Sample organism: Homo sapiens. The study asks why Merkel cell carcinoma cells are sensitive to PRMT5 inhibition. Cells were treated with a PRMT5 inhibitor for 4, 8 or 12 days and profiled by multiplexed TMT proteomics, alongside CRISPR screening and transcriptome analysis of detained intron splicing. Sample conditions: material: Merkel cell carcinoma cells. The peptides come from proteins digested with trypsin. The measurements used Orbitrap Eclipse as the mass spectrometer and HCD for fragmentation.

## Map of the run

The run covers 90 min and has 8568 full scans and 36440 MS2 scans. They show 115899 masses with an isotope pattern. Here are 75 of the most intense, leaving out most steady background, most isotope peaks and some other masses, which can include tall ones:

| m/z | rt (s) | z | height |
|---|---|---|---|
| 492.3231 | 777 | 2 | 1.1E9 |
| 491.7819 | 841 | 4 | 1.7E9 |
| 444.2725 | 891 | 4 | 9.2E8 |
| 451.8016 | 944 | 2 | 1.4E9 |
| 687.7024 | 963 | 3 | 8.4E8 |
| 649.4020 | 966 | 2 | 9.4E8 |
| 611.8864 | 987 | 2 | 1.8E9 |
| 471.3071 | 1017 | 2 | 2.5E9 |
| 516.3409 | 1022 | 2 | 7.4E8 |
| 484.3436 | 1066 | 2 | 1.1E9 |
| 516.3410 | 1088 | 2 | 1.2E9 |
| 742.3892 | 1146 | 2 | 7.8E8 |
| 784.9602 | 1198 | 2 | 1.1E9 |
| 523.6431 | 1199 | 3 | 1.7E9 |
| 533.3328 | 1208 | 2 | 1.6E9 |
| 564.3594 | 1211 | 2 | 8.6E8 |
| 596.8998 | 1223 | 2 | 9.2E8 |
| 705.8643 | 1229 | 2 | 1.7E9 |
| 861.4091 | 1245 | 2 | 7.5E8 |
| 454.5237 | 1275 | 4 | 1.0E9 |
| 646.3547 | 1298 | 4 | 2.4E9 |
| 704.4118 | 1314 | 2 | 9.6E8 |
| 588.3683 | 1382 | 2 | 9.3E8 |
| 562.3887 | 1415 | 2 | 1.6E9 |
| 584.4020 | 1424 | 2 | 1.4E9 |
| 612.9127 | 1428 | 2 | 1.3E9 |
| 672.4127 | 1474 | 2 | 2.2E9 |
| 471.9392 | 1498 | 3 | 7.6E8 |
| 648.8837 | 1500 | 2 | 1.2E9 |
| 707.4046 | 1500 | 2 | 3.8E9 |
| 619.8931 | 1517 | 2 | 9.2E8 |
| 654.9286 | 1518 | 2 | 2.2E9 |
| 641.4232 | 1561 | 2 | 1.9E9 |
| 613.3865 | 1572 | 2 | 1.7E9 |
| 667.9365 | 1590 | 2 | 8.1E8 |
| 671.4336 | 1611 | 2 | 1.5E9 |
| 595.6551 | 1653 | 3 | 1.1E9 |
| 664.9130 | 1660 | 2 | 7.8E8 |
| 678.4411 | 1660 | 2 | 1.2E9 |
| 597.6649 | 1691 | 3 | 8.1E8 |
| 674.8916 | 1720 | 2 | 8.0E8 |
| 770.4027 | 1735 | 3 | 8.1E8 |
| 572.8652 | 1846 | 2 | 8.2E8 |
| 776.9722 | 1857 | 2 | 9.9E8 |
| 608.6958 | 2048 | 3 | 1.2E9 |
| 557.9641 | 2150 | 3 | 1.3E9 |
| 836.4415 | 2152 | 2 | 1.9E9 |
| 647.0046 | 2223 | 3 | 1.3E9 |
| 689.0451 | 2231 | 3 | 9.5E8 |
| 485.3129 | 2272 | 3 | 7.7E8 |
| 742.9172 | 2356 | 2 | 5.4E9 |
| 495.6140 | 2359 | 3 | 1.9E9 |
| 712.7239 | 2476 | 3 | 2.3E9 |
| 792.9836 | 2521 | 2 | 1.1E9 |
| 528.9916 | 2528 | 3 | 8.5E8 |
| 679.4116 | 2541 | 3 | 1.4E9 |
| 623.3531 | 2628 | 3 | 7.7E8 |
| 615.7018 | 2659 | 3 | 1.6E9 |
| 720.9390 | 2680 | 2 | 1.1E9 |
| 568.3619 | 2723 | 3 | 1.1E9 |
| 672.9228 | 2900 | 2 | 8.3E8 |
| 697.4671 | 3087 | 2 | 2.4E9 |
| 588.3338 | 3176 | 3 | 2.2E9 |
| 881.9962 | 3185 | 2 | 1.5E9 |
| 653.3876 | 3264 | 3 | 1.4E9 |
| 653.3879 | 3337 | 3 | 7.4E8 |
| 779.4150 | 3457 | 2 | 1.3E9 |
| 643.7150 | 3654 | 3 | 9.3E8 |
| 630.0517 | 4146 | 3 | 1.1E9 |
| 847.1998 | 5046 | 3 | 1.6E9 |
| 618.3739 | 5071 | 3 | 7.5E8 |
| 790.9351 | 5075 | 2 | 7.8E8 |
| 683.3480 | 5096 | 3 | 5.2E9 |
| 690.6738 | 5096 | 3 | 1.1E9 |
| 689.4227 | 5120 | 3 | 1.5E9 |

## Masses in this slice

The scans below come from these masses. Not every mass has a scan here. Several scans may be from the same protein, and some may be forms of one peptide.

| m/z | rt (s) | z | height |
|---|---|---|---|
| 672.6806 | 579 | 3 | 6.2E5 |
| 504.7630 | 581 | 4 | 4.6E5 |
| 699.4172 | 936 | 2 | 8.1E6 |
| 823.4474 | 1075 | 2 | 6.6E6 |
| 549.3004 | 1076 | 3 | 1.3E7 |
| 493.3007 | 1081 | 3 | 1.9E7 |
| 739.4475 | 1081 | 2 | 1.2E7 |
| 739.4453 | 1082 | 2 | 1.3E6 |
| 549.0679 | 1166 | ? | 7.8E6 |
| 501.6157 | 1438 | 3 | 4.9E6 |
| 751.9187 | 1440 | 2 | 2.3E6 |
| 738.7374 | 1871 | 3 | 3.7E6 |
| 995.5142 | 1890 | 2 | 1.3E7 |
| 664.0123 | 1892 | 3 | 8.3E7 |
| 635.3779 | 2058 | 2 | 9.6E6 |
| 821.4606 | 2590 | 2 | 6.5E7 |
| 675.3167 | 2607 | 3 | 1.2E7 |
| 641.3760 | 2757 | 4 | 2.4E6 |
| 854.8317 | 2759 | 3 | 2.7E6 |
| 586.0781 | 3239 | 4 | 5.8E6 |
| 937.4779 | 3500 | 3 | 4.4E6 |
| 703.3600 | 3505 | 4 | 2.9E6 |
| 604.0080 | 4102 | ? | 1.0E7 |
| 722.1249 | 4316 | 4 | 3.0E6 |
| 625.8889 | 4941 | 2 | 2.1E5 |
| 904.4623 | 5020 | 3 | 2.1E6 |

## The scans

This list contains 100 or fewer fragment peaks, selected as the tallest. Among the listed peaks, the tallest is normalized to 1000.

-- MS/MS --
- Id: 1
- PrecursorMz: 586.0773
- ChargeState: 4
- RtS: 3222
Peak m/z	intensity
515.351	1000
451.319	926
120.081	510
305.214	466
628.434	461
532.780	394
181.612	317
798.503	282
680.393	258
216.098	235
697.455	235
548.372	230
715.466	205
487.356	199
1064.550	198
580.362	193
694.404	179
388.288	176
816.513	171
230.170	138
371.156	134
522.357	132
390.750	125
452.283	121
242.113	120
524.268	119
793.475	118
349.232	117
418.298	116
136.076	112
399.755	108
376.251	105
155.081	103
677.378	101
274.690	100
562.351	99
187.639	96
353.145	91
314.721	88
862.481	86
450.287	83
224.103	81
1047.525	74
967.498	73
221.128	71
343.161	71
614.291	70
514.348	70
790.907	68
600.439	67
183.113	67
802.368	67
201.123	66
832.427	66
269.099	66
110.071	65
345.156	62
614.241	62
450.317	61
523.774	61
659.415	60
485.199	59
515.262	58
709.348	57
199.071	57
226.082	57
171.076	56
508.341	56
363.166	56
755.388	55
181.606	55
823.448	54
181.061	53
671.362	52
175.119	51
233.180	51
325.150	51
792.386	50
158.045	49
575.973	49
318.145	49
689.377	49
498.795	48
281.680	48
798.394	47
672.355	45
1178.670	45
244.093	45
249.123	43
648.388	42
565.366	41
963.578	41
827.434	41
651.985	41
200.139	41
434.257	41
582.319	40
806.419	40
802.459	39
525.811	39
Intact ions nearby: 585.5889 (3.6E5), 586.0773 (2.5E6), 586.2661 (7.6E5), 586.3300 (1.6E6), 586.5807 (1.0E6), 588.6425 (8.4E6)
Top candidate: (+304.21)-PLLSTFSQVPGSENEK(+304.21) (high)
Fragment annotation: [(451.319, "y1 +K(+304.21)"), (580.362, "y2 +E"), (694.404, "y3 +N"), (823.448, "y4 +E"), (967.498, "y6 +GS"), (1064.550, "y7 +P"), (532.780, "y7++"), (582.319, "y8++ +V"), (515.351, "b2 +(+304.21)-PL"), (628.434, "b3 +L"), (715.466, "b4 +S"), (816.513, "b5 +T"), (963.578, "b6 +F"), (1178.670, "b8 +SQ"), (562.351, "y2-H2O"), (281.680, "y2-H2O++"), (677.378, "y3-NH3"), (806.419, "y4-NH3"), (1047.525, "y7-NH3"), (523.774, "y7-H2O++"), (524.268, "y7-NH3++"), (697.455, "b4-H2O"), (798.503, "b5-H2O"), (487.356, "a2"), (600.439, "a3"), (155.081, "internal-PG"), (183.113, "internal-LS-H2O"), (201.123, "internal-LS"), (216.098, "internal-SQ"), (221.128, "internal-TF-CO"), (224.103, "internal-PGS-H2O"), (226.082, "internal-EN-H2O"), (242.113, "internal-PGS"), (244.093, "internal-EN"), (249.123, "internal-TF"), (345.156, "internal-FSQ-H2O"), (363.166, "internal-FSQ"), (371.156, "internal-PGSE"), (485.199, "internal-PGSEN"), (614.241, "internal-PGSENE"), (120.081, "Imm-F"), (305.214, "tag ion")]

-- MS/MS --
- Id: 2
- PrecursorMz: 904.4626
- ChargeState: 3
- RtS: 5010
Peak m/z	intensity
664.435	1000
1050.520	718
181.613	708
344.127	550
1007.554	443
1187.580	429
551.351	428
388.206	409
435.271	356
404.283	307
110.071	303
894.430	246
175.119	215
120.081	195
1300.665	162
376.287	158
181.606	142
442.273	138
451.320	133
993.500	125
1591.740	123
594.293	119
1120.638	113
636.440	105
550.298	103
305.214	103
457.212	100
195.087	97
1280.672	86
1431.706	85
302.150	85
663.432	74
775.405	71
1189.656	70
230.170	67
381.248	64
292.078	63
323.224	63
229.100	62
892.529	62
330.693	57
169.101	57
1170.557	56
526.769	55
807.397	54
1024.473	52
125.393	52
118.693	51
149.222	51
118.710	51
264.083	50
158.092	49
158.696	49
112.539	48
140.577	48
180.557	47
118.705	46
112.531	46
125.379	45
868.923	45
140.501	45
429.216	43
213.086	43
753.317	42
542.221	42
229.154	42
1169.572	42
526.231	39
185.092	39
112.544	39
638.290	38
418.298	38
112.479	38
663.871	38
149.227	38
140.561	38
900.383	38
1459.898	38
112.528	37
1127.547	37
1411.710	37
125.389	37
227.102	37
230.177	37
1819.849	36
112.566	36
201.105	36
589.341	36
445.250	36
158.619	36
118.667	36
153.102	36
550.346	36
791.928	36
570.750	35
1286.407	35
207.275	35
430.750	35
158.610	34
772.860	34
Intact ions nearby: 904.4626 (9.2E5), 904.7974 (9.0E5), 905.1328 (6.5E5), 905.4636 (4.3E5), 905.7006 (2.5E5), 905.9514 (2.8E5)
Top candidate: (+304.21)-VFLPMDIC(+57.02)MLHGVSQEDFLR (high)
Fragment annotation: [(175.119, "y1 +R"), (435.271, "y3 +FL"), (550.298, "y4 +D"), (807.397, "y6 +QE"), (894.430, "y7 +S"), (993.500, "y8 +V"), (1050.520, "y9 +G"), (1187.580, "y10 +H"), (594.293, "y10++"), (1300.665, "y11 +L"), (1431.706, "y12 +M"), (1591.740, "y13 +C(+57.02)"), (1819.849, "y15 +DI"), (1024.473, "y17++ +PM"), (404.283, "b1 +(+304.21)-V"), (551.351, "b2 +F"), (664.435, "b3 +L"), (892.529, "b5 +PM"), (1007.554, "b6 +D"), (1120.638, "b7 +I"), (1280.672, "b8 +C(+57.02)"), (1411.710, "b9 +M"), (158.092, "y1-NH3"), (1169.572, "y10-H2O"), (1170.557, "y10-NH3"), (376.287, "a1"), (636.440, "a3"), (195.087, "internal-HG"), (201.105, "internal-PM-CO"), (229.100, "internal-PM"), (264.083, "internal-C(+57.02)M-CO"), (292.078, "internal-C(+57.02)M"), (344.127, "internal-PMD"), (457.212, "internal-LPMD"), (542.221, "internal-C(+57.02)MLH"), (110.071, "Imm-H"), (120.081, "Imm-F"), (305.214, "tag ion")]

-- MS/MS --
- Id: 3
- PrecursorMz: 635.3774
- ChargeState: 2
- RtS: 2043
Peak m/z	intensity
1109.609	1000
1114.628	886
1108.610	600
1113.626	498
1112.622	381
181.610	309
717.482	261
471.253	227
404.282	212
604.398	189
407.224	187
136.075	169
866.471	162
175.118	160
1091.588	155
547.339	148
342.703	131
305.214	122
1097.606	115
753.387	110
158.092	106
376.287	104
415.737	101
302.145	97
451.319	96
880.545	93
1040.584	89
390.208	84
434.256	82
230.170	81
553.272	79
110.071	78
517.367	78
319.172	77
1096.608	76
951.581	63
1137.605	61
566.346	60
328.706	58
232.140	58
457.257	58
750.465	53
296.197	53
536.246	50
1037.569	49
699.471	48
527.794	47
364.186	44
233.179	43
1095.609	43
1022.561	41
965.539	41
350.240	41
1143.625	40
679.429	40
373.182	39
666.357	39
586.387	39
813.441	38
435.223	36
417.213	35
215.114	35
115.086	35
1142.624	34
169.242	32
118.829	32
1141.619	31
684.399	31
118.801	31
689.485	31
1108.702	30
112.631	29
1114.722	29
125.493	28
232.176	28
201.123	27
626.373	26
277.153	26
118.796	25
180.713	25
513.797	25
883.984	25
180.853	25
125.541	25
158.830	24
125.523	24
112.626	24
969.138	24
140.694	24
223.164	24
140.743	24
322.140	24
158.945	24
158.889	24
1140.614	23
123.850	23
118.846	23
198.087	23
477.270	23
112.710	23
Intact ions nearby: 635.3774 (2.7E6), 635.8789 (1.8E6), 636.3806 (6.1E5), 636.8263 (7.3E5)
Top candidate: (+304.21)-VLSLYASGR (high)
Fragment annotation: [(175.118, "y1 +R"), (232.140, "y2 +G"), (319.172, "y3 +S"), (390.208, "y4 +A"), (553.272, "y5 +Y"), (666.357, "y6 +L"), (753.387, "y7 +S"), (866.471, "y8 +L"), (404.282, "b1 +(+304.21)-V"), (517.367, "b2 +L"), (604.398, "b3 +S"), (717.482, "b4 +L"), (880.545, "b5 +Y"), (951.581, "b6 +A"), (158.092, "y1-NH3"), (215.114, "y2-NH3"), (302.145, "y3-NH3"), (373.182, "y4-NH3"), (536.246, "y5-NH3"), (586.387, "b3-H2O"), (699.471, "b4-H2O"), (376.287, "a1"), (689.485, "a4"), (626.373, "parent-H2O++"), (322.140, "internal-YAS"), (364.186, "internal-SLY"), (435.223, "internal-SLYA"), (477.270, "internal-LSLY"), (136.075, "Imm-Y"), (305.214, "tag ion")]

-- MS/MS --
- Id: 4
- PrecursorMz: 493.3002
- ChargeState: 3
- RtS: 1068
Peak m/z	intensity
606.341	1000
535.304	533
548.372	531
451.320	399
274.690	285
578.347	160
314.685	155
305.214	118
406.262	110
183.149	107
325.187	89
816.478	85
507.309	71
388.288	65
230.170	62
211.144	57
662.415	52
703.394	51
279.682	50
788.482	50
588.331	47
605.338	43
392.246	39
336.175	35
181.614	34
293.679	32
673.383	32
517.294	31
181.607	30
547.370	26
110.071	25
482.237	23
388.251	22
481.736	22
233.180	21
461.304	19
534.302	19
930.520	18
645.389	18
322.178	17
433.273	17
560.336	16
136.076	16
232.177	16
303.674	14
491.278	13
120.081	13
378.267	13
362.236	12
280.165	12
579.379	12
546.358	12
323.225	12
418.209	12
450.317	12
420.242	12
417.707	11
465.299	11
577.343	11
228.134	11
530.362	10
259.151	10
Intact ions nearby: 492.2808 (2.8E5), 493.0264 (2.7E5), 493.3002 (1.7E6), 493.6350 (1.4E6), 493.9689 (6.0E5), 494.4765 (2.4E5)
Top candidate: (+304.21)-TEAPLNPK(+304.21) (high)
Fragment annotation: [(451.320, "y1 +K(+304.21)"), (548.372, "y2 +P"), (274.690, "y2++"), (662.415, "y3 +N"), (388.251, "y4++ +L"), (406.262, "b1 +(+304.21)-T"), (535.304, "b2 +E"), (606.341, "b3 +A"), (703.394, "b4 +P"), (816.478, "b5 +L"), (930.520, "b6 +N"), (530.362, "y2-H2O"), (645.389, "y3-NH3"), (517.294, "b2-H2O"), (588.331, "b3-H2O"), (378.267, "a1"), (507.309, "a2"), (578.347, "a3"), (788.482, "a5"), (183.149, "internal-PL-CO"), (211.144, "internal-PL"), (228.134, "internal-LN"), (325.187, "internal-PLN"), (305.214, "tag ion")]

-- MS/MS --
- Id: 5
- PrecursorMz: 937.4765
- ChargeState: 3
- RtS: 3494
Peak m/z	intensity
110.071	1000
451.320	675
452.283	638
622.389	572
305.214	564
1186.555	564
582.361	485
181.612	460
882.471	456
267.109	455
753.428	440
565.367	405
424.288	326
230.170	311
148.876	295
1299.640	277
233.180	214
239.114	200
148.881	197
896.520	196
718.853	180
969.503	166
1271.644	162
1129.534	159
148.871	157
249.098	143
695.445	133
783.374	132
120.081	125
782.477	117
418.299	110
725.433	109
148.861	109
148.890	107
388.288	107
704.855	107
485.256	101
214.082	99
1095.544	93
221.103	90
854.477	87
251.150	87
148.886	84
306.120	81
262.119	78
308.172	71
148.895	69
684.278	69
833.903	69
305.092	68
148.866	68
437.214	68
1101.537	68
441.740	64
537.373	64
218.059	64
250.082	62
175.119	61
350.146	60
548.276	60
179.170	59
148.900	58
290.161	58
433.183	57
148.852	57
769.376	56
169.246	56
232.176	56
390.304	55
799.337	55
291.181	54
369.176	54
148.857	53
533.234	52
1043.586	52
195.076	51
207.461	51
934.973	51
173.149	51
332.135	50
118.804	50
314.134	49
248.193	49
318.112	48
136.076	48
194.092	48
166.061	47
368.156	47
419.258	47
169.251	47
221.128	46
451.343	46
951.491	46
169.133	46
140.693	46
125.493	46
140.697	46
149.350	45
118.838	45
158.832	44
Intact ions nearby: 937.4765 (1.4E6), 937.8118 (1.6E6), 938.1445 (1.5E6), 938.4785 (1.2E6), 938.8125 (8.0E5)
Top candidate: (+304.21)-FLGMESC(+57.02)GIHETTFNSIMK(+304.21) (high)
Fragment annotation: [(451.320, "y1 +K(+304.21)"), (582.361, "y2 +M"), (695.445, "y3 +I"), (782.477, "y4 +S"), (896.520, "y5 +N"), (1043.586, "y6 +F"), (452.283, "b1 +(+304.21)-F"), (565.367, "b2 +L"), (622.389, "b3 +G"), (753.428, "b4 +M"), (882.471, "b5 +E"), (969.503, "b6 +S"), (1129.534, "b7 +C(+57.02)"), (1186.555, "b8 +G"), (1299.640, "b9 +I"), (718.853, "b10++ +H"), (783.374, "b11++ +E"), (833.903, "b12++ +T"), (951.491, "b6-H2O"), (424.288, "a1"), (537.373, "a2"), (725.433, "a4"), (854.477, "a5"), (1101.537, "a7"), (1271.644, "a9"), (218.059, "internal-C(+57.02)G"), (239.114, "internal-HE-CO"), (249.098, "internal-HE-H2O"), (251.150, "internal-IH"), (262.119, "internal-FN"), (267.109, "internal-HE"), (305.092, "internal-SC(+57.02)G"), (308.172, "internal-GIH"), (318.112, "internal-GME"), (350.146, "internal-HET-H2O"), (368.156, "internal-HET"), (437.214, "internal-GIHE"), (110.071, "Imm-H"), (120.081, "Imm-F"), (305.214, "tag ion")]

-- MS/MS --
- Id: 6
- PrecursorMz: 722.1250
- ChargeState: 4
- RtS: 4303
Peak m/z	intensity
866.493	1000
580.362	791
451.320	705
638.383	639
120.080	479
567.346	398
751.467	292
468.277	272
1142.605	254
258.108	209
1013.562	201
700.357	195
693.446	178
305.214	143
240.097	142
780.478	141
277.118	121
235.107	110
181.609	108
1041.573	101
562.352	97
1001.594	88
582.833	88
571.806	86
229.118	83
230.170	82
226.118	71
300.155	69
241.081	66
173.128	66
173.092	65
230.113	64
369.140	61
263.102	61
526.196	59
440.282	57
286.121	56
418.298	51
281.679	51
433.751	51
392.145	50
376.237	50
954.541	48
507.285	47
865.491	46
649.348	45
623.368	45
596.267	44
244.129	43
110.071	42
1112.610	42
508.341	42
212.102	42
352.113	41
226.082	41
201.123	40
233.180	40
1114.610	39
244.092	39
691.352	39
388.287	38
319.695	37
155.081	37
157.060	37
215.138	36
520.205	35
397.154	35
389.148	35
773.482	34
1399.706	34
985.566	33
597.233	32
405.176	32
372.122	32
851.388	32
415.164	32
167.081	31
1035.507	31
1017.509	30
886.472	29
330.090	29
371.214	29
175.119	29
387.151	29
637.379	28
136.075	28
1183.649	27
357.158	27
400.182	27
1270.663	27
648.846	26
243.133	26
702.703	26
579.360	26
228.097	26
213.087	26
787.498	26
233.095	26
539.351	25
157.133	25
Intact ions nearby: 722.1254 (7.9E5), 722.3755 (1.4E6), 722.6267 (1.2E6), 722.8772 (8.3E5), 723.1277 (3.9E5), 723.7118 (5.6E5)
Top candidate: (+304.21)-YVALDFEQEMATAASSSSLEK(+304.21) (high)
Fragment annotation: [(451.320, "y1 +K(+304.21)"), (580.362, "y2 +E"), (693.446, "y3 +L"), (780.478, "y4 +S"), (954.541, "y6 +SS"), (1041.573, "y7 +S"), (1112.610, "y8 +A"), (1183.649, "y9 +A"), (468.277, "b1 +(+304.21)-Y"), (567.346, "b2 +V"), (638.383, "b3 +A"), (751.467, "b4 +L"), (866.493, "b5 +D"), (1013.562, "b6 +F"), (1142.605, "b7 +E"), (1270.663, "b8 +Q"), (1399.706, "b9 +E"), (562.352, "y2-H2O"), (281.679, "y2-H2O++"), (440.282, "a1"), (539.351, "a2"), (985.566, "a6"), (1114.610, "a7"), (155.081, "internal-AT-H2O"), (173.092, "internal-AT"), (173.128, "internal-SL-CO"), (201.123, "internal-SL"), (212.102, "internal-AAS-H2O"), (215.138, "internal-LE-CO"), (226.118, "internal-ATA-H2O"), (229.118, "internal-LD"), (230.113, "internal-AAS"), (235.107, "internal-DF-CO"), (240.097, "internal-EQ-H2O"), (243.133, "internal-LE"), (244.129, "internal-ATA"), (258.108, "internal-EQ"), (263.102, "internal-DF"), (277.118, "internal-FE"), (300.155, "internal-ALD"), (369.140, "internal-EQE-H2O"), (387.151, "internal-EQE"), (389.148, "internal-QEM"), (392.145, "internal-DFE"), (405.176, "internal-FEQ"), (520.205, "internal-DFEQ"), (120.080, "Imm-F"), (136.075, "Imm-Y"), (305.214, "tag ion")]

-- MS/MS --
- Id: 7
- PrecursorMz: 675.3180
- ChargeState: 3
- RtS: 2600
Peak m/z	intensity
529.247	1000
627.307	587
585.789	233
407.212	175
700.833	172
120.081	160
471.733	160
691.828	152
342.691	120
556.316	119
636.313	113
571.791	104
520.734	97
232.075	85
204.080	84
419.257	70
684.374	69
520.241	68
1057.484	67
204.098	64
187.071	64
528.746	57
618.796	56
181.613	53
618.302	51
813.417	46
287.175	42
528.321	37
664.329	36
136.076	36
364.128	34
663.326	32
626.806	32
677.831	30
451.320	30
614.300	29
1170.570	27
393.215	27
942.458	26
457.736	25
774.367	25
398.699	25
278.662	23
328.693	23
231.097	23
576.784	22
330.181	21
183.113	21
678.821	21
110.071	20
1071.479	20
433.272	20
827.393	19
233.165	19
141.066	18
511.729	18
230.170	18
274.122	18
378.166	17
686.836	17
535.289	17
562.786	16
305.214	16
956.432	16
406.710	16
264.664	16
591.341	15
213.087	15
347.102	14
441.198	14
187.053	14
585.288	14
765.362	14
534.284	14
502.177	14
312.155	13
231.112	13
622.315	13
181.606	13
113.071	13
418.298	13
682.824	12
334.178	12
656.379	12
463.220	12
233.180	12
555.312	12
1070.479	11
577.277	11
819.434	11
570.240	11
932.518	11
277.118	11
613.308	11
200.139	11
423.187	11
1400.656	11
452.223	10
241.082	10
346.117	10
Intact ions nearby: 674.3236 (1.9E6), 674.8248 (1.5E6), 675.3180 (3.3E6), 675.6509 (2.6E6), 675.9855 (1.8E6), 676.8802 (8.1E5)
Top candidate: (+304.21)-NHQEEDLTEFLC(+57.02)AN (high)
Fragment annotation: [(204.098, "y2 +AN"), (364.128, "y3 +C(+57.02)"), (419.257, "b1 +(+304.21)-N"), (556.316, "b2 +H"), (278.662, "b2++"), (684.374, "b3 +Q"), (342.691, "b3++"), (813.417, "b4 +E"), (407.212, "b4++"), (942.458, "b5 +E"), (471.733, "b5++"), (1057.484, "b6 +D"), (529.247, "b6++"), (1170.570, "b7 +L"), (585.789, "b7++"), (636.313, "b8++ +T"), (1400.656, "b9 +E"), (700.833, "b9++"), (774.367, "b10++ +F"), (187.071, "y2-NH3"), (346.117, "y3-H2O"), (347.102, "y3-NH3"), (334.178, "b3-NH3++"), (398.699, "b4-NH3++"), (463.220, "b5-NH3++"), (520.241, "b6-H2O++"), (520.734, "b6-NH3++"), (576.784, "b7-H2O++"), (577.277, "b7-NH3++"), (627.307, "b8-H2O++"), (691.828, "b9-H2O++"), (765.362, "b10-H2O++"), (528.321, "a2"), (656.379, "a3"), (204.080, "internal-C(+57.02)A-CO"), (213.087, "internal-TE-H2O"), (231.097, "internal-TE"), (232.075, "internal-C(+57.02)A"), (274.122, "internal-LC(+57.02)"), (277.118, "internal-EF"), (378.166, "internal-TEF"), (502.177, "internal-QEED"), (110.071, "Imm-H"), (120.081, "Imm-F"), (305.214, "tag ion")]

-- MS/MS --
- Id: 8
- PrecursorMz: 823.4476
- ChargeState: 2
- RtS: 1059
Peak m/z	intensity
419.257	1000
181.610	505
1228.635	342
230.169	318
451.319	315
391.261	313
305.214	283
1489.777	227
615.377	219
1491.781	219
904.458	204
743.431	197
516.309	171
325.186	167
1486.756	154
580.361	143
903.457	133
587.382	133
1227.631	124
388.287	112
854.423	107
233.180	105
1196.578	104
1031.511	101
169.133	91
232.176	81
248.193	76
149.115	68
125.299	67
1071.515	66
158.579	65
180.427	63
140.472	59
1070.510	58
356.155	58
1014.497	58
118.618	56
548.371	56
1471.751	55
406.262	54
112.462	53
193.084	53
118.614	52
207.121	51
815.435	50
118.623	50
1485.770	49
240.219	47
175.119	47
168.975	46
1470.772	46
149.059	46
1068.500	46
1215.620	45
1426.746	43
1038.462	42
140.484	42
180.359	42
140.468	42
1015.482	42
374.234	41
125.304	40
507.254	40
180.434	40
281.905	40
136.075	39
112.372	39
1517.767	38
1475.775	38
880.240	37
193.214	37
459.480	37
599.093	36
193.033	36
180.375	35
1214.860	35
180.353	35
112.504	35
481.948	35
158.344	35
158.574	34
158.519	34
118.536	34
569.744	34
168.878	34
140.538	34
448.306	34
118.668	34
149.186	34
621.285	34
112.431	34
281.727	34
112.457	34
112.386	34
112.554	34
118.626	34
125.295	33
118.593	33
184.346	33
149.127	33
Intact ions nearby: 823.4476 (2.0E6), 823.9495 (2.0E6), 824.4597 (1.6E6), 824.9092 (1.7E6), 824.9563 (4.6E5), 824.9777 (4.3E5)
Top candidate: (+304.21)-NPVQC(+57.02)YEK(+304.21) (high)
Fragment annotation: [(451.319, "y1 +K(+304.21)"), (580.361, "y2 +E"), (1031.511, "y5 +QC(+57.02)Y"), (1227.631, "y7 +PV"), (419.257, "b1 +(+304.21)-N"), (516.309, "b2 +P"), (615.377, "b3 +V"), (743.431, "b4 +Q"), (903.457, "b5 +C(+57.02)"), (507.254, "y5-H2O++"), (391.261, "a1"), (587.382, "a3"), (325.186, "internal-PVQ"), (136.075, "Imm-Y"), (305.214, "tag ion")]

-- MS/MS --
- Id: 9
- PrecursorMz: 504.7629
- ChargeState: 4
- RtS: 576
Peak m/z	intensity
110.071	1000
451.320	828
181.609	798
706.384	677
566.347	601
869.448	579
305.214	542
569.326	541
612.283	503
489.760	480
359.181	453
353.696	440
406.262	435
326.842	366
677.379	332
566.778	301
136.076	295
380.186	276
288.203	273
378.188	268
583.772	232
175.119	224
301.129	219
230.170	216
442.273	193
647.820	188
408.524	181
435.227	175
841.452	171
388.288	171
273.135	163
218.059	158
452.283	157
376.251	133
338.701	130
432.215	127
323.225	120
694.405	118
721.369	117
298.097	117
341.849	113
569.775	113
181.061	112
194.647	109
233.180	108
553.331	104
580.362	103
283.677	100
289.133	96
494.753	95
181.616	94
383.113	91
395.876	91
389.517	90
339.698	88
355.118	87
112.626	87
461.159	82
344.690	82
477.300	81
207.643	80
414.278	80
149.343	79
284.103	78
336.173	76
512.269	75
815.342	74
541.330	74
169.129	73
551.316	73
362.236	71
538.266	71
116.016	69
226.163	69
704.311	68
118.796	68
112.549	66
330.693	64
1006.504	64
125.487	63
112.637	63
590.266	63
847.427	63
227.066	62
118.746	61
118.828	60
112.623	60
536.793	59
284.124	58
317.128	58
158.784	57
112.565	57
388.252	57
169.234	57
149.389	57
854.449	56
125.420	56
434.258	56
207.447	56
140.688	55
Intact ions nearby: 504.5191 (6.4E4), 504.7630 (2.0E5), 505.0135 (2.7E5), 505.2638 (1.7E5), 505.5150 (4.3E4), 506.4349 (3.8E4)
Top candidate: (+304.21)-TYHYHC(+57.02)GVQDK(+304.21) (high)
Fragment annotation: [(451.320, "y1 +K(+304.21)"), (226.163, "y1++"), (566.347, "y2 +D"), (283.677, "y2++"), (694.405, "y3 +Q"), (406.262, "b1 +(+304.21)-T"), (569.326, "b2 +Y"), (706.384, "b3 +H"), (353.696, "b3++"), (869.448, "b4 +Y"), (435.227, "b4++"), (1006.504, "b5 +H"), (336.173, "b5+++"), (583.772, "b6++ +C(+57.02)"), (389.517, "b6+++"), (612.283, "b7++ +G"), (408.524, "b7+++"), (677.379, "y3-NH3"), (338.701, "y3-H2O++"), (551.316, "b2-H2O"), (344.690, "b3-H2O++"), (494.753, "b5-H2O++"), (541.330, "a2"), (841.452, "a4"), (218.059, "internal-C(+57.02)G"), (273.135, "internal-YH-CO"), (298.097, "internal-HC(+57.02)"), (301.129, "internal-YH"), (317.128, "internal-C(+57.02)GV"), (355.118, "internal-HC(+57.02)G"), (461.159, "internal-YHC(+57.02)"), (110.071, "Imm-H"), (136.076, "Imm-Y"), (305.214, "tag ion")]

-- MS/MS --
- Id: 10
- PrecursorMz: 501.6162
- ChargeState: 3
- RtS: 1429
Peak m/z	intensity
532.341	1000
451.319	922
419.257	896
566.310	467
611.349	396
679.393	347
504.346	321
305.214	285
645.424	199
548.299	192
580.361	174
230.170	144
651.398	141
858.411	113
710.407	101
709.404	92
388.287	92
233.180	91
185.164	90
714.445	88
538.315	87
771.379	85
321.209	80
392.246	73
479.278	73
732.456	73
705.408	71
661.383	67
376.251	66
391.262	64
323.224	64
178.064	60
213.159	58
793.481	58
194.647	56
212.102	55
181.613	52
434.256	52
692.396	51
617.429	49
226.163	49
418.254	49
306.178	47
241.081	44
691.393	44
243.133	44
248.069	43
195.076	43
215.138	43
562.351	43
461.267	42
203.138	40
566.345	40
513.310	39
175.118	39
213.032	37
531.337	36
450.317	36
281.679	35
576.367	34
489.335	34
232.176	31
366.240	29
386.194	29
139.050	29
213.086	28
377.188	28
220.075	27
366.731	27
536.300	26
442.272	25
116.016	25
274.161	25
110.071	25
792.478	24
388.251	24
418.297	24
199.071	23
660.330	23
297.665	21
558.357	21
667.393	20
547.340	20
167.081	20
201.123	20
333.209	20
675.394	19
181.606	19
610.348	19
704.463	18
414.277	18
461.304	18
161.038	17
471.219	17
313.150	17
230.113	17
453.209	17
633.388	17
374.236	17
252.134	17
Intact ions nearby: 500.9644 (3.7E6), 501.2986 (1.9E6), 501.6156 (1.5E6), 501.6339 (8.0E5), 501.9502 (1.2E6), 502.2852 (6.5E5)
Top candidate: (+304.21)-NLLSC(+57.02)C(+57.02)K(+304.21) (fairly high); or (+304.21)-NILSC(+57.02)C(+57.02)K(+304.21) (very low)
The I/L forms fit the peaks equally well.
Fragment annotation (best match): [(451.319, "y1 +K(+304.21)"), (226.163, "y1++"), (611.349, "y2 +C(+57.02)"), (306.178, "y2++"), (771.379, "y3 +C(+57.02)"), (386.194, "y3++"), (858.411, "y4 +S"), (419.257, "b1 +(+304.21)-N"), (532.341, "b2 +L"), (645.424, "b3 +L"), (732.456, "b4 +S"), (297.665, "y2-NH3++"), (714.445, "b4-H2O"), (391.262, "a1"), (504.346, "a2"), (617.429, "a3"), (704.463, "a4"), (201.123, "internal-LS"), (220.075, "internal-SC(+57.02)-CO"), (248.069, "internal-SC(+57.02)"), (305.214, "tag ion")]

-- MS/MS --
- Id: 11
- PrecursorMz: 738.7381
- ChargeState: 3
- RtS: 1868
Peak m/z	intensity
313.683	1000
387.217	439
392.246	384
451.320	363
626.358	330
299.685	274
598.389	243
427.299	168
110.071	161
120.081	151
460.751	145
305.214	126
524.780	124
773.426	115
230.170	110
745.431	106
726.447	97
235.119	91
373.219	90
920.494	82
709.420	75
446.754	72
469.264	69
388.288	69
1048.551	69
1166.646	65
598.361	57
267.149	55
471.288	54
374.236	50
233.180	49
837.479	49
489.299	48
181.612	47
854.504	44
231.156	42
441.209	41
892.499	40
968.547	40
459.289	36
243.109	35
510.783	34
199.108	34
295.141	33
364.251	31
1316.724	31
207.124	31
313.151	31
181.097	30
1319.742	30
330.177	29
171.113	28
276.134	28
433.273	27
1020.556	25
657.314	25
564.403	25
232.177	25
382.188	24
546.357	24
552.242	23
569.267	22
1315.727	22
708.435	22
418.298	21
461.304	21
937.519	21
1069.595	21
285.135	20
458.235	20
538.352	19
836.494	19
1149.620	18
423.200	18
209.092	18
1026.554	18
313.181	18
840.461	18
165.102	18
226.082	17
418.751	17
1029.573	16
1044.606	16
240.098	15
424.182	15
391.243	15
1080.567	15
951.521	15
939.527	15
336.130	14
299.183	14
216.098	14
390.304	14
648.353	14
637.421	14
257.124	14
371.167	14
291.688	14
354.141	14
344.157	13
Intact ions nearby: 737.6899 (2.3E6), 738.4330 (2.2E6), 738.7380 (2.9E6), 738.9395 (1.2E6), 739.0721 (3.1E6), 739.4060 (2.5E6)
Top candidate: (+304.21)-SPHFFQPTNQQFK(+304.21) (high)
Fragment annotation: [(451.320, "y1 +K(+304.21)"), (598.389, "y2 +F"), (726.447, "y3 +Q"), (854.504, "y4 +Q"), (968.547, "y5 +N"), (1069.595, "y6 +T"), (1166.646, "y7 +P"), (392.246, "b1 +(+304.21)-S"), (489.299, "b2 +P"), (626.358, "b3 +H"), (313.683, "b3++"), (773.426, "b4 +F"), (387.217, "b4++"), (920.494, "b5 +F"), (460.751, "b5++"), (1048.551, "b6 +Q"), (524.780, "b6++"), (708.435, "y3-H2O"), (709.420, "y3-NH3"), (836.494, "y4-H2O"), (837.479, "y4-NH3"), (951.521, "y5-NH3"), (1149.620, "y7-NH3"), (471.288, "b2-H2O"), (364.251, "a1"), (461.304, "a2"), (598.361, "a3"), (745.431, "a4"), (892.499, "a5"), (1020.556, "a6"), (171.113, "internal-PT-CO"), (181.097, "internal-PT-H2O"), (199.108, "internal-PT"), (207.124, "internal-PH-CO"), (216.098, "internal-TN"), (235.119, "internal-PH"), (243.109, "internal-NQ"), (257.124, "internal-QQ"), (276.134, "internal-FQ"), (285.135, "internal-HF"), (295.141, "internal-PTN-H2O"), (313.151, "internal-PTN"), (344.157, "internal-TNQ"), (371.167, "internal-NQQ"), (382.188, "internal-PHF"), (423.200, "internal-FFQ"), (441.209, "internal-QPTN"), (569.267, "internal-PTNQQ"), (657.314, "internal-PHFFQ"), (110.071, "Imm-H"), (120.081, "Imm-F"), (305.214, "tag ion")]

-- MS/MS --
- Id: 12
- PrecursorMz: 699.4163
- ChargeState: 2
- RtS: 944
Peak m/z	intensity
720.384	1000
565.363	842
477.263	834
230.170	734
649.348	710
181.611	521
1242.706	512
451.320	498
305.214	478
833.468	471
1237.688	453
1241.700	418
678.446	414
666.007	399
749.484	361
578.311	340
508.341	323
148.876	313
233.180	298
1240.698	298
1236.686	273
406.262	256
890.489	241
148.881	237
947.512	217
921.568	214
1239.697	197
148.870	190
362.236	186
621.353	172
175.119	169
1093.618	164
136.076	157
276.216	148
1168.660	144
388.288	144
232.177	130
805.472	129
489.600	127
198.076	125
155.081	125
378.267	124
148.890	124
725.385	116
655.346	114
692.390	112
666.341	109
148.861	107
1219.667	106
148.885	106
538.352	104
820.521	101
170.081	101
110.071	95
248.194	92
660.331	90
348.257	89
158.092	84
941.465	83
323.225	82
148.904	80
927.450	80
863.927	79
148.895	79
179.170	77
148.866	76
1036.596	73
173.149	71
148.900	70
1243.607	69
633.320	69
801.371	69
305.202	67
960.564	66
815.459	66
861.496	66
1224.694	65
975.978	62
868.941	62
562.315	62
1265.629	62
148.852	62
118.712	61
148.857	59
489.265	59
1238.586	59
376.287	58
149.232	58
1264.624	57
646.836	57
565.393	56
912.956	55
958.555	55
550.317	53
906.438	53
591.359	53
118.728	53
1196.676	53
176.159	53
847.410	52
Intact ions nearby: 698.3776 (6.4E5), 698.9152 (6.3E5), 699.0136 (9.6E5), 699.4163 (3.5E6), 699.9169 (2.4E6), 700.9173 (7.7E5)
Top candidate: (+304.21)-GDTAALGGK(+304.21) (high)
Fragment annotation: [(451.320, "y1 +K(+304.21)"), (508.341, "y2 +G"), (565.363, "y3 +G"), (678.446, "y4 +L"), (749.484, "y5 +A"), (820.521, "y6 +A"), (921.568, "y7 +T"), (1036.596, "y8 +D"), (362.236, "b1 +(+304.21)-G"), (477.263, "b2 +D"), (578.311, "b3 +T"), (649.348, "b4 +A"), (720.384, "b5 +A"), (833.468, "b6 +L"), (890.489, "b7 +G"), (947.512, "b8 +G"), (815.459, "b6-H2O"), (550.317, "a3"), (621.353, "a4"), (692.390, "a5"), (805.472, "a6"), (305.214, "tag ion")]

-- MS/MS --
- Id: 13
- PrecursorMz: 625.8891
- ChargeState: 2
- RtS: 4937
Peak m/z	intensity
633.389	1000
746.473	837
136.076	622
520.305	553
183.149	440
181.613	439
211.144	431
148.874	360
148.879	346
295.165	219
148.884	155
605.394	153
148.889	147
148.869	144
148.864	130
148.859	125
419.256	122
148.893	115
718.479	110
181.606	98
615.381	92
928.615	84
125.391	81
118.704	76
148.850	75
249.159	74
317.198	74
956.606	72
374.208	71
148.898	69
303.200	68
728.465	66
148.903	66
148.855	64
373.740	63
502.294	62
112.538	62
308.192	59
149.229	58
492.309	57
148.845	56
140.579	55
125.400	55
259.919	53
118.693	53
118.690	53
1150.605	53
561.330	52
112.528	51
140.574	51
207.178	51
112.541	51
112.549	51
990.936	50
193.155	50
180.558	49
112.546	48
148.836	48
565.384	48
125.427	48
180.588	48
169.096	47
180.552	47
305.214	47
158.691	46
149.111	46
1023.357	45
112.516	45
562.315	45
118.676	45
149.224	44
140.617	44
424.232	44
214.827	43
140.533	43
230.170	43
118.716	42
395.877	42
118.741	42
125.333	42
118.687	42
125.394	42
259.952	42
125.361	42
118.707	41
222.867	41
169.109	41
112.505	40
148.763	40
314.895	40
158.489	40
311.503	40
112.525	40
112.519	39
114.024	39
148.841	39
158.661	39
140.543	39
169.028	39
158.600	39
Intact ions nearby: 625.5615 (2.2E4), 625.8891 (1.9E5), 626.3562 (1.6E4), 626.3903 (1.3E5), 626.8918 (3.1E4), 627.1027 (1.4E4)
Top candidate: (+304.21)-NTLLPLYL (fairly high)
Fragment annotation: [(295.165, "y2 +YL"), (419.256, "b1 +(+304.21)-N"), (520.305, "b2 +T"), (633.389, "b3 +L"), (746.473, "b4 +L"), (956.606, "b6 +PL"), (502.294, "b2-H2O"), (615.381, "b3-H2O"), (728.465, "b4-H2O"), (492.309, "a2"), (605.394, "a3"), (718.479, "a4"), (928.615, "a6"), (374.208, "internal-PLY"), (136.076, "Imm-Y"), (305.214, "tag ion")]

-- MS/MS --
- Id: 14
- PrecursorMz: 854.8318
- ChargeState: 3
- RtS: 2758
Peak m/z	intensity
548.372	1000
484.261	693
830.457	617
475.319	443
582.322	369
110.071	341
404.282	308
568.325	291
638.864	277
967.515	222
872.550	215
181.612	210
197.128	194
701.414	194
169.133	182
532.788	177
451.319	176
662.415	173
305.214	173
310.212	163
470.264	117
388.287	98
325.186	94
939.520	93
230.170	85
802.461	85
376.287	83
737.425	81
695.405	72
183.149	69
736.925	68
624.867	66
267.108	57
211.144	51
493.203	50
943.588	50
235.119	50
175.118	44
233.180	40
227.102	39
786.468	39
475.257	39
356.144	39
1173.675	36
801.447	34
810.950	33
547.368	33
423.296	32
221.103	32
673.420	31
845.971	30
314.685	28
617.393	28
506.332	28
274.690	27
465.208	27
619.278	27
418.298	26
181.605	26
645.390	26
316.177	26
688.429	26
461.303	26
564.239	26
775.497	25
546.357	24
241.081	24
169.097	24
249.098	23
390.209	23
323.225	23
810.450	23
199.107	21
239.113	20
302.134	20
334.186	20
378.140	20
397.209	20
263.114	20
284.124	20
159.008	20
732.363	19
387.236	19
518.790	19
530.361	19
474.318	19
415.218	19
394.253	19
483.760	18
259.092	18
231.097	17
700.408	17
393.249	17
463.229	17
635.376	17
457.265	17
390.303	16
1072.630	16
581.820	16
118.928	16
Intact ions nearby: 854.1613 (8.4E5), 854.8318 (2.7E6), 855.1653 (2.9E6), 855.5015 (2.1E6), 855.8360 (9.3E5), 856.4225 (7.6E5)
Against scan 4, this peptide measures about 1084.59 Da heavier. Shared peaks include scan 4's y1, y2, y2++ and y3.
Top candidate: (+304.21)-VAPEEHPVLLTEAPLNPK(+304.21) (high)
Fragment annotation: [(451.319, "y1 +K(+304.21)"), (548.372, "y2 +P"), (274.690, "y2++"), (662.415, "y3 +N"), (775.497, "y4 +L"), (872.550, "y5 +P"), (943.588, "y6 +A"), (1072.630, "y7 +E"), (1173.675, "y8 +T"), (404.282, "b1 +(+304.21)-V"), (475.319, "b2 +A"), (701.414, "b4 +PE"), (830.457, "b5 +E"), (967.515, "b6 +H"), (484.261, "b6++"), (532.788, "b7++ +P"), (582.322, "b8++ +V"), (638.864, "b9++ +L"), (695.405, "b10++ +L"), (810.450, "b12++ +TE"), (845.971, "b13++ +A"), (530.361, "y2-H2O"), (645.390, "y3-NH3"), (635.376, "y9-NH3++"), (475.257, "b6-H2O++"), (736.925, "b11-H2O++"), (801.447, "b12-H2O++"), (376.287, "a1"), (673.420, "a4"), (802.461, "a5"), (939.520, "a6"), (169.097, "internal-AP"), (169.133, "internal-PV-CO"), (183.149, "internal-PL-CO"), (197.128, "internal-PV"), (199.107, "internal-PE-CO"), (211.144, "internal-PL"), (227.102, "internal-PE"), (231.097, "internal-TE"), (235.119, "internal-HP"), (239.113, "internal-EH-CO"), (241.081, "internal-EE-H2O"), (249.098, "internal-EH-H2O"), (259.092, "internal-EE"), (267.108, "internal-EH"), (284.124, "internal-TEA-H2O"), (302.134, "internal-TEA"), (310.212, "internal-PVL"), (325.186, "internal-PLN"), (334.186, "internal-HPV"), (356.144, "internal-PEE"), (415.218, "internal-LTEA"), (423.296, "internal-PVLL"), (457.265, "internal-LLTE"), (463.229, "internal-EHPV"), (493.203, "internal-PEEH"), (110.071, "Imm-H"), (305.214, "tag ion"), (737.425, "b11-H2O++ isotope"), (810.950, "b12++ isotope")]

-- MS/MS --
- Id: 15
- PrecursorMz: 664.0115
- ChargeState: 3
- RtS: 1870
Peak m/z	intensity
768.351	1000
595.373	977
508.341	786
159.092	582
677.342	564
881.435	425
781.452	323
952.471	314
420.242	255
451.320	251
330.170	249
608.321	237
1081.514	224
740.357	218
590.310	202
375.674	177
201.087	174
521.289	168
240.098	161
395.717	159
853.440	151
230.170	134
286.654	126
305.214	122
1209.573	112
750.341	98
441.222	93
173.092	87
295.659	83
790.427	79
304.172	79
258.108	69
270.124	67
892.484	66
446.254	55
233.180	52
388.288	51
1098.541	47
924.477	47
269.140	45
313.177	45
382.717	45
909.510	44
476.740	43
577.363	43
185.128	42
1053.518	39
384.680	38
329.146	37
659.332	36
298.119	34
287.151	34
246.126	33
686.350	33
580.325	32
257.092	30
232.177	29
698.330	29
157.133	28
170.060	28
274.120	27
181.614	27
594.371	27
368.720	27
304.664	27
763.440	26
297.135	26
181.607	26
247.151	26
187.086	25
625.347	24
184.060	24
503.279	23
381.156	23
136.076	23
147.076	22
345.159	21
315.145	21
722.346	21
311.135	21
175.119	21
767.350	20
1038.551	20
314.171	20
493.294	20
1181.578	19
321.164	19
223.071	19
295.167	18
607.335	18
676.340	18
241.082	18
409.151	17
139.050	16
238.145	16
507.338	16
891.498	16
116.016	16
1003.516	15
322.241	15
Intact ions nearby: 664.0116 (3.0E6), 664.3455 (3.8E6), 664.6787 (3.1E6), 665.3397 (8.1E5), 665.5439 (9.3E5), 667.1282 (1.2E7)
Top candidate: (+304.21)-DTSC(+57.02)LAEQWSGK(+304.21) (high)
Fragment annotation: [(451.320, "y1 +K(+304.21)"), (508.341, "y2 +G"), (595.373, "y3 +S"), (781.452, "y4 +W"), (909.510, "y5 +Q"), (1038.551, "y6 +E"), (420.242, "b1 +(+304.21)-D"), (521.289, "b2 +T"), (608.321, "b3 +S"), (768.351, "b4 +C(+57.02)"), (881.435, "b5 +L"), (952.471, "b6 +A"), (1081.514, "b7 +E"), (1209.573, "b8 +Q"), (577.363, "y3-H2O"), (763.440, "y4-H2O"), (382.717, "y4-NH3++"), (891.498, "y5-H2O"), (892.484, "y5-NH3"), (446.254, "y5-H2O++"), (503.279, "b2-H2O"), (590.310, "b3-H2O"), (750.341, "b4-H2O"), (493.294, "a2"), (580.325, "a3"), (740.357, "a4"), (853.440, "a5"), (924.477, "a6"), (1053.518, "a7"), (1181.578, "a8"), (157.133, "internal-LA-CO"), (173.092, "internal-AE-CO"), (185.128, "internal-LA"), (201.087, "internal-AE"), (240.098, "internal-EQ-H2O"), (246.126, "internal-C(+57.02)L-CO"), (258.108, "internal-EQ"), (274.120, "internal-C(+57.02)L"), (287.151, "internal-QW-CO"), (311.135, "internal-AEQ-H2O"), (314.171, "internal-LAE"), (315.145, "internal-QW"), (329.146, "internal-AEQ"), (345.159, "internal-C(+57.02)LA"), (159.092, "Imm-W"), (305.214, "tag ion")]

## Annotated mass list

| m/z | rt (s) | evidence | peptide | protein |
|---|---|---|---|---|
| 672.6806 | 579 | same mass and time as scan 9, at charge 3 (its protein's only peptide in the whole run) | (+304.21)-TYHYHC(+57.02)GVQDK(+304.21) | PHF6 (rests on one peptide) |
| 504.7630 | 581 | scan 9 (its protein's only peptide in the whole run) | (+304.21)-TYHYHC(+57.02)GVQDK(+304.21) | PHF6 (rests on one peptide) |
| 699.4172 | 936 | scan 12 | (+304.21)-GDTAALGGK(+304.21) | CNPY3 |
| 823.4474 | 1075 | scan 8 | (+304.21)-NPVQC(+57.02)YEK(+304.21) | THOC1 |
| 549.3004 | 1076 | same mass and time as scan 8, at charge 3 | (+304.21)-NPVQC(+57.02)YEK(+304.21) | THOC1 |
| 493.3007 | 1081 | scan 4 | (+304.21)-TEAPLNPK(+304.21) | ACTG1 (or a close relative) |
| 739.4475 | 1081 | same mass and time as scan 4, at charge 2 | (+304.21)-TEAPLNPK(+304.21) | ACTG1 (or a close relative) |
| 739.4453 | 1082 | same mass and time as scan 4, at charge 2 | (+304.21)-TEAPLNPK(+304.21) | ACTG1 (or a close relative) |
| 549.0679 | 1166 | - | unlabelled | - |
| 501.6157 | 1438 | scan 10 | (+304.21)-NLLSC(+57.02)C(+57.02)K(+304.21) | NFXL1 (or a close relative) |
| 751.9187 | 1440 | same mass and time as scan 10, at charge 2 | (+304.21)-NLLSC(+57.02)C(+57.02)K(+304.21) | NFXL1 (or a close relative) |
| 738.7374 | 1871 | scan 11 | (+304.21)-SPHFFQPTNQQFK(+304.21) | THOC1 |
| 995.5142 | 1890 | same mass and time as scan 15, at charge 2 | (+304.21)-DTSC(+57.02)LAEQWSGK(+304.21) | CNPY3 |
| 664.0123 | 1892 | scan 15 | (+304.21)-DTSC(+57.02)LAEQWSGK(+304.21) | CNPY3 |
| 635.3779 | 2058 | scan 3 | (+304.21)-VLSLYASGR | ACTG1 (or a close relative) |
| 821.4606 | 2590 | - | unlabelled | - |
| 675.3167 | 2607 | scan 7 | (+304.21)-NHQEEDLTEFLC(+57.02)AN | CNPY3 |
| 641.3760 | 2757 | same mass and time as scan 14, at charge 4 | (+304.21)-VAPEEHPVLLTEAPLNPK(+304.21) | ACTG1 (or a close relative) |
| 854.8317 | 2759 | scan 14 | (+304.21)-VAPEEHPVLLTEAPLNPK(+304.21) | ACTG1 (or a close relative) |
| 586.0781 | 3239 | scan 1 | (+304.21)-PLLSTFSQVPGSENEK(+304.21) | THOC1 |
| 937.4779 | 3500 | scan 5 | (+304.21)-FLGMESC(+57.02)GIHETTFNSIMK(+304.21) | ACTG1 (or a close relative) |
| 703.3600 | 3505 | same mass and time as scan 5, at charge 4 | (+304.21)-FLGMESC(+57.02)GIHETTFNSIMK(+304.21) | ACTG1 (or a close relative) |
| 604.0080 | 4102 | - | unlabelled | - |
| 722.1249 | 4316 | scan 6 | (+304.21)-YVALDFEQEMATAASSSSLEK(+304.21) | ACTG1 (or a close relative) |
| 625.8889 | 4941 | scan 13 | (+304.21)-NTLLPLYL | NDUFAF6 |
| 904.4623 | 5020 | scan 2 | (+304.21)-VFLPMDIC(+57.02)MLHGVSQEDFLR | NDUFAF6 |

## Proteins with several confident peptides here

- Scans 1, 8 and 11: 3 peptides of THO complex subunit 1 (THOC1, Q96FV9). These scans cover residues 32-47, 247-254 and 504-516 of its 657 residues.
- Scans 2 and 13: 2 peptides of NADH dehydrogenase (ubiquinone) complex I, assembly factor 6 (NDUFAF6, Q330K2). These scans cover residues 229-248 and 317-324 of its 333 residues.
- Scans 3, 4, 5, 6 and 14: 5 peptides of Actin, cytoplasmic 2 (ACTG1, P63261). These scans cover residues 96-113, 139-147, 218-238 and 266-284 of its 375 residues. Each could also come from a close relative.
- Scans 7, 12 and 15: 3 peptides of Protein canopy homolog 3 (CNPY3, Q9BT09). These scans cover residues 183-196, 203-214 and 216-224 of its 278 residues.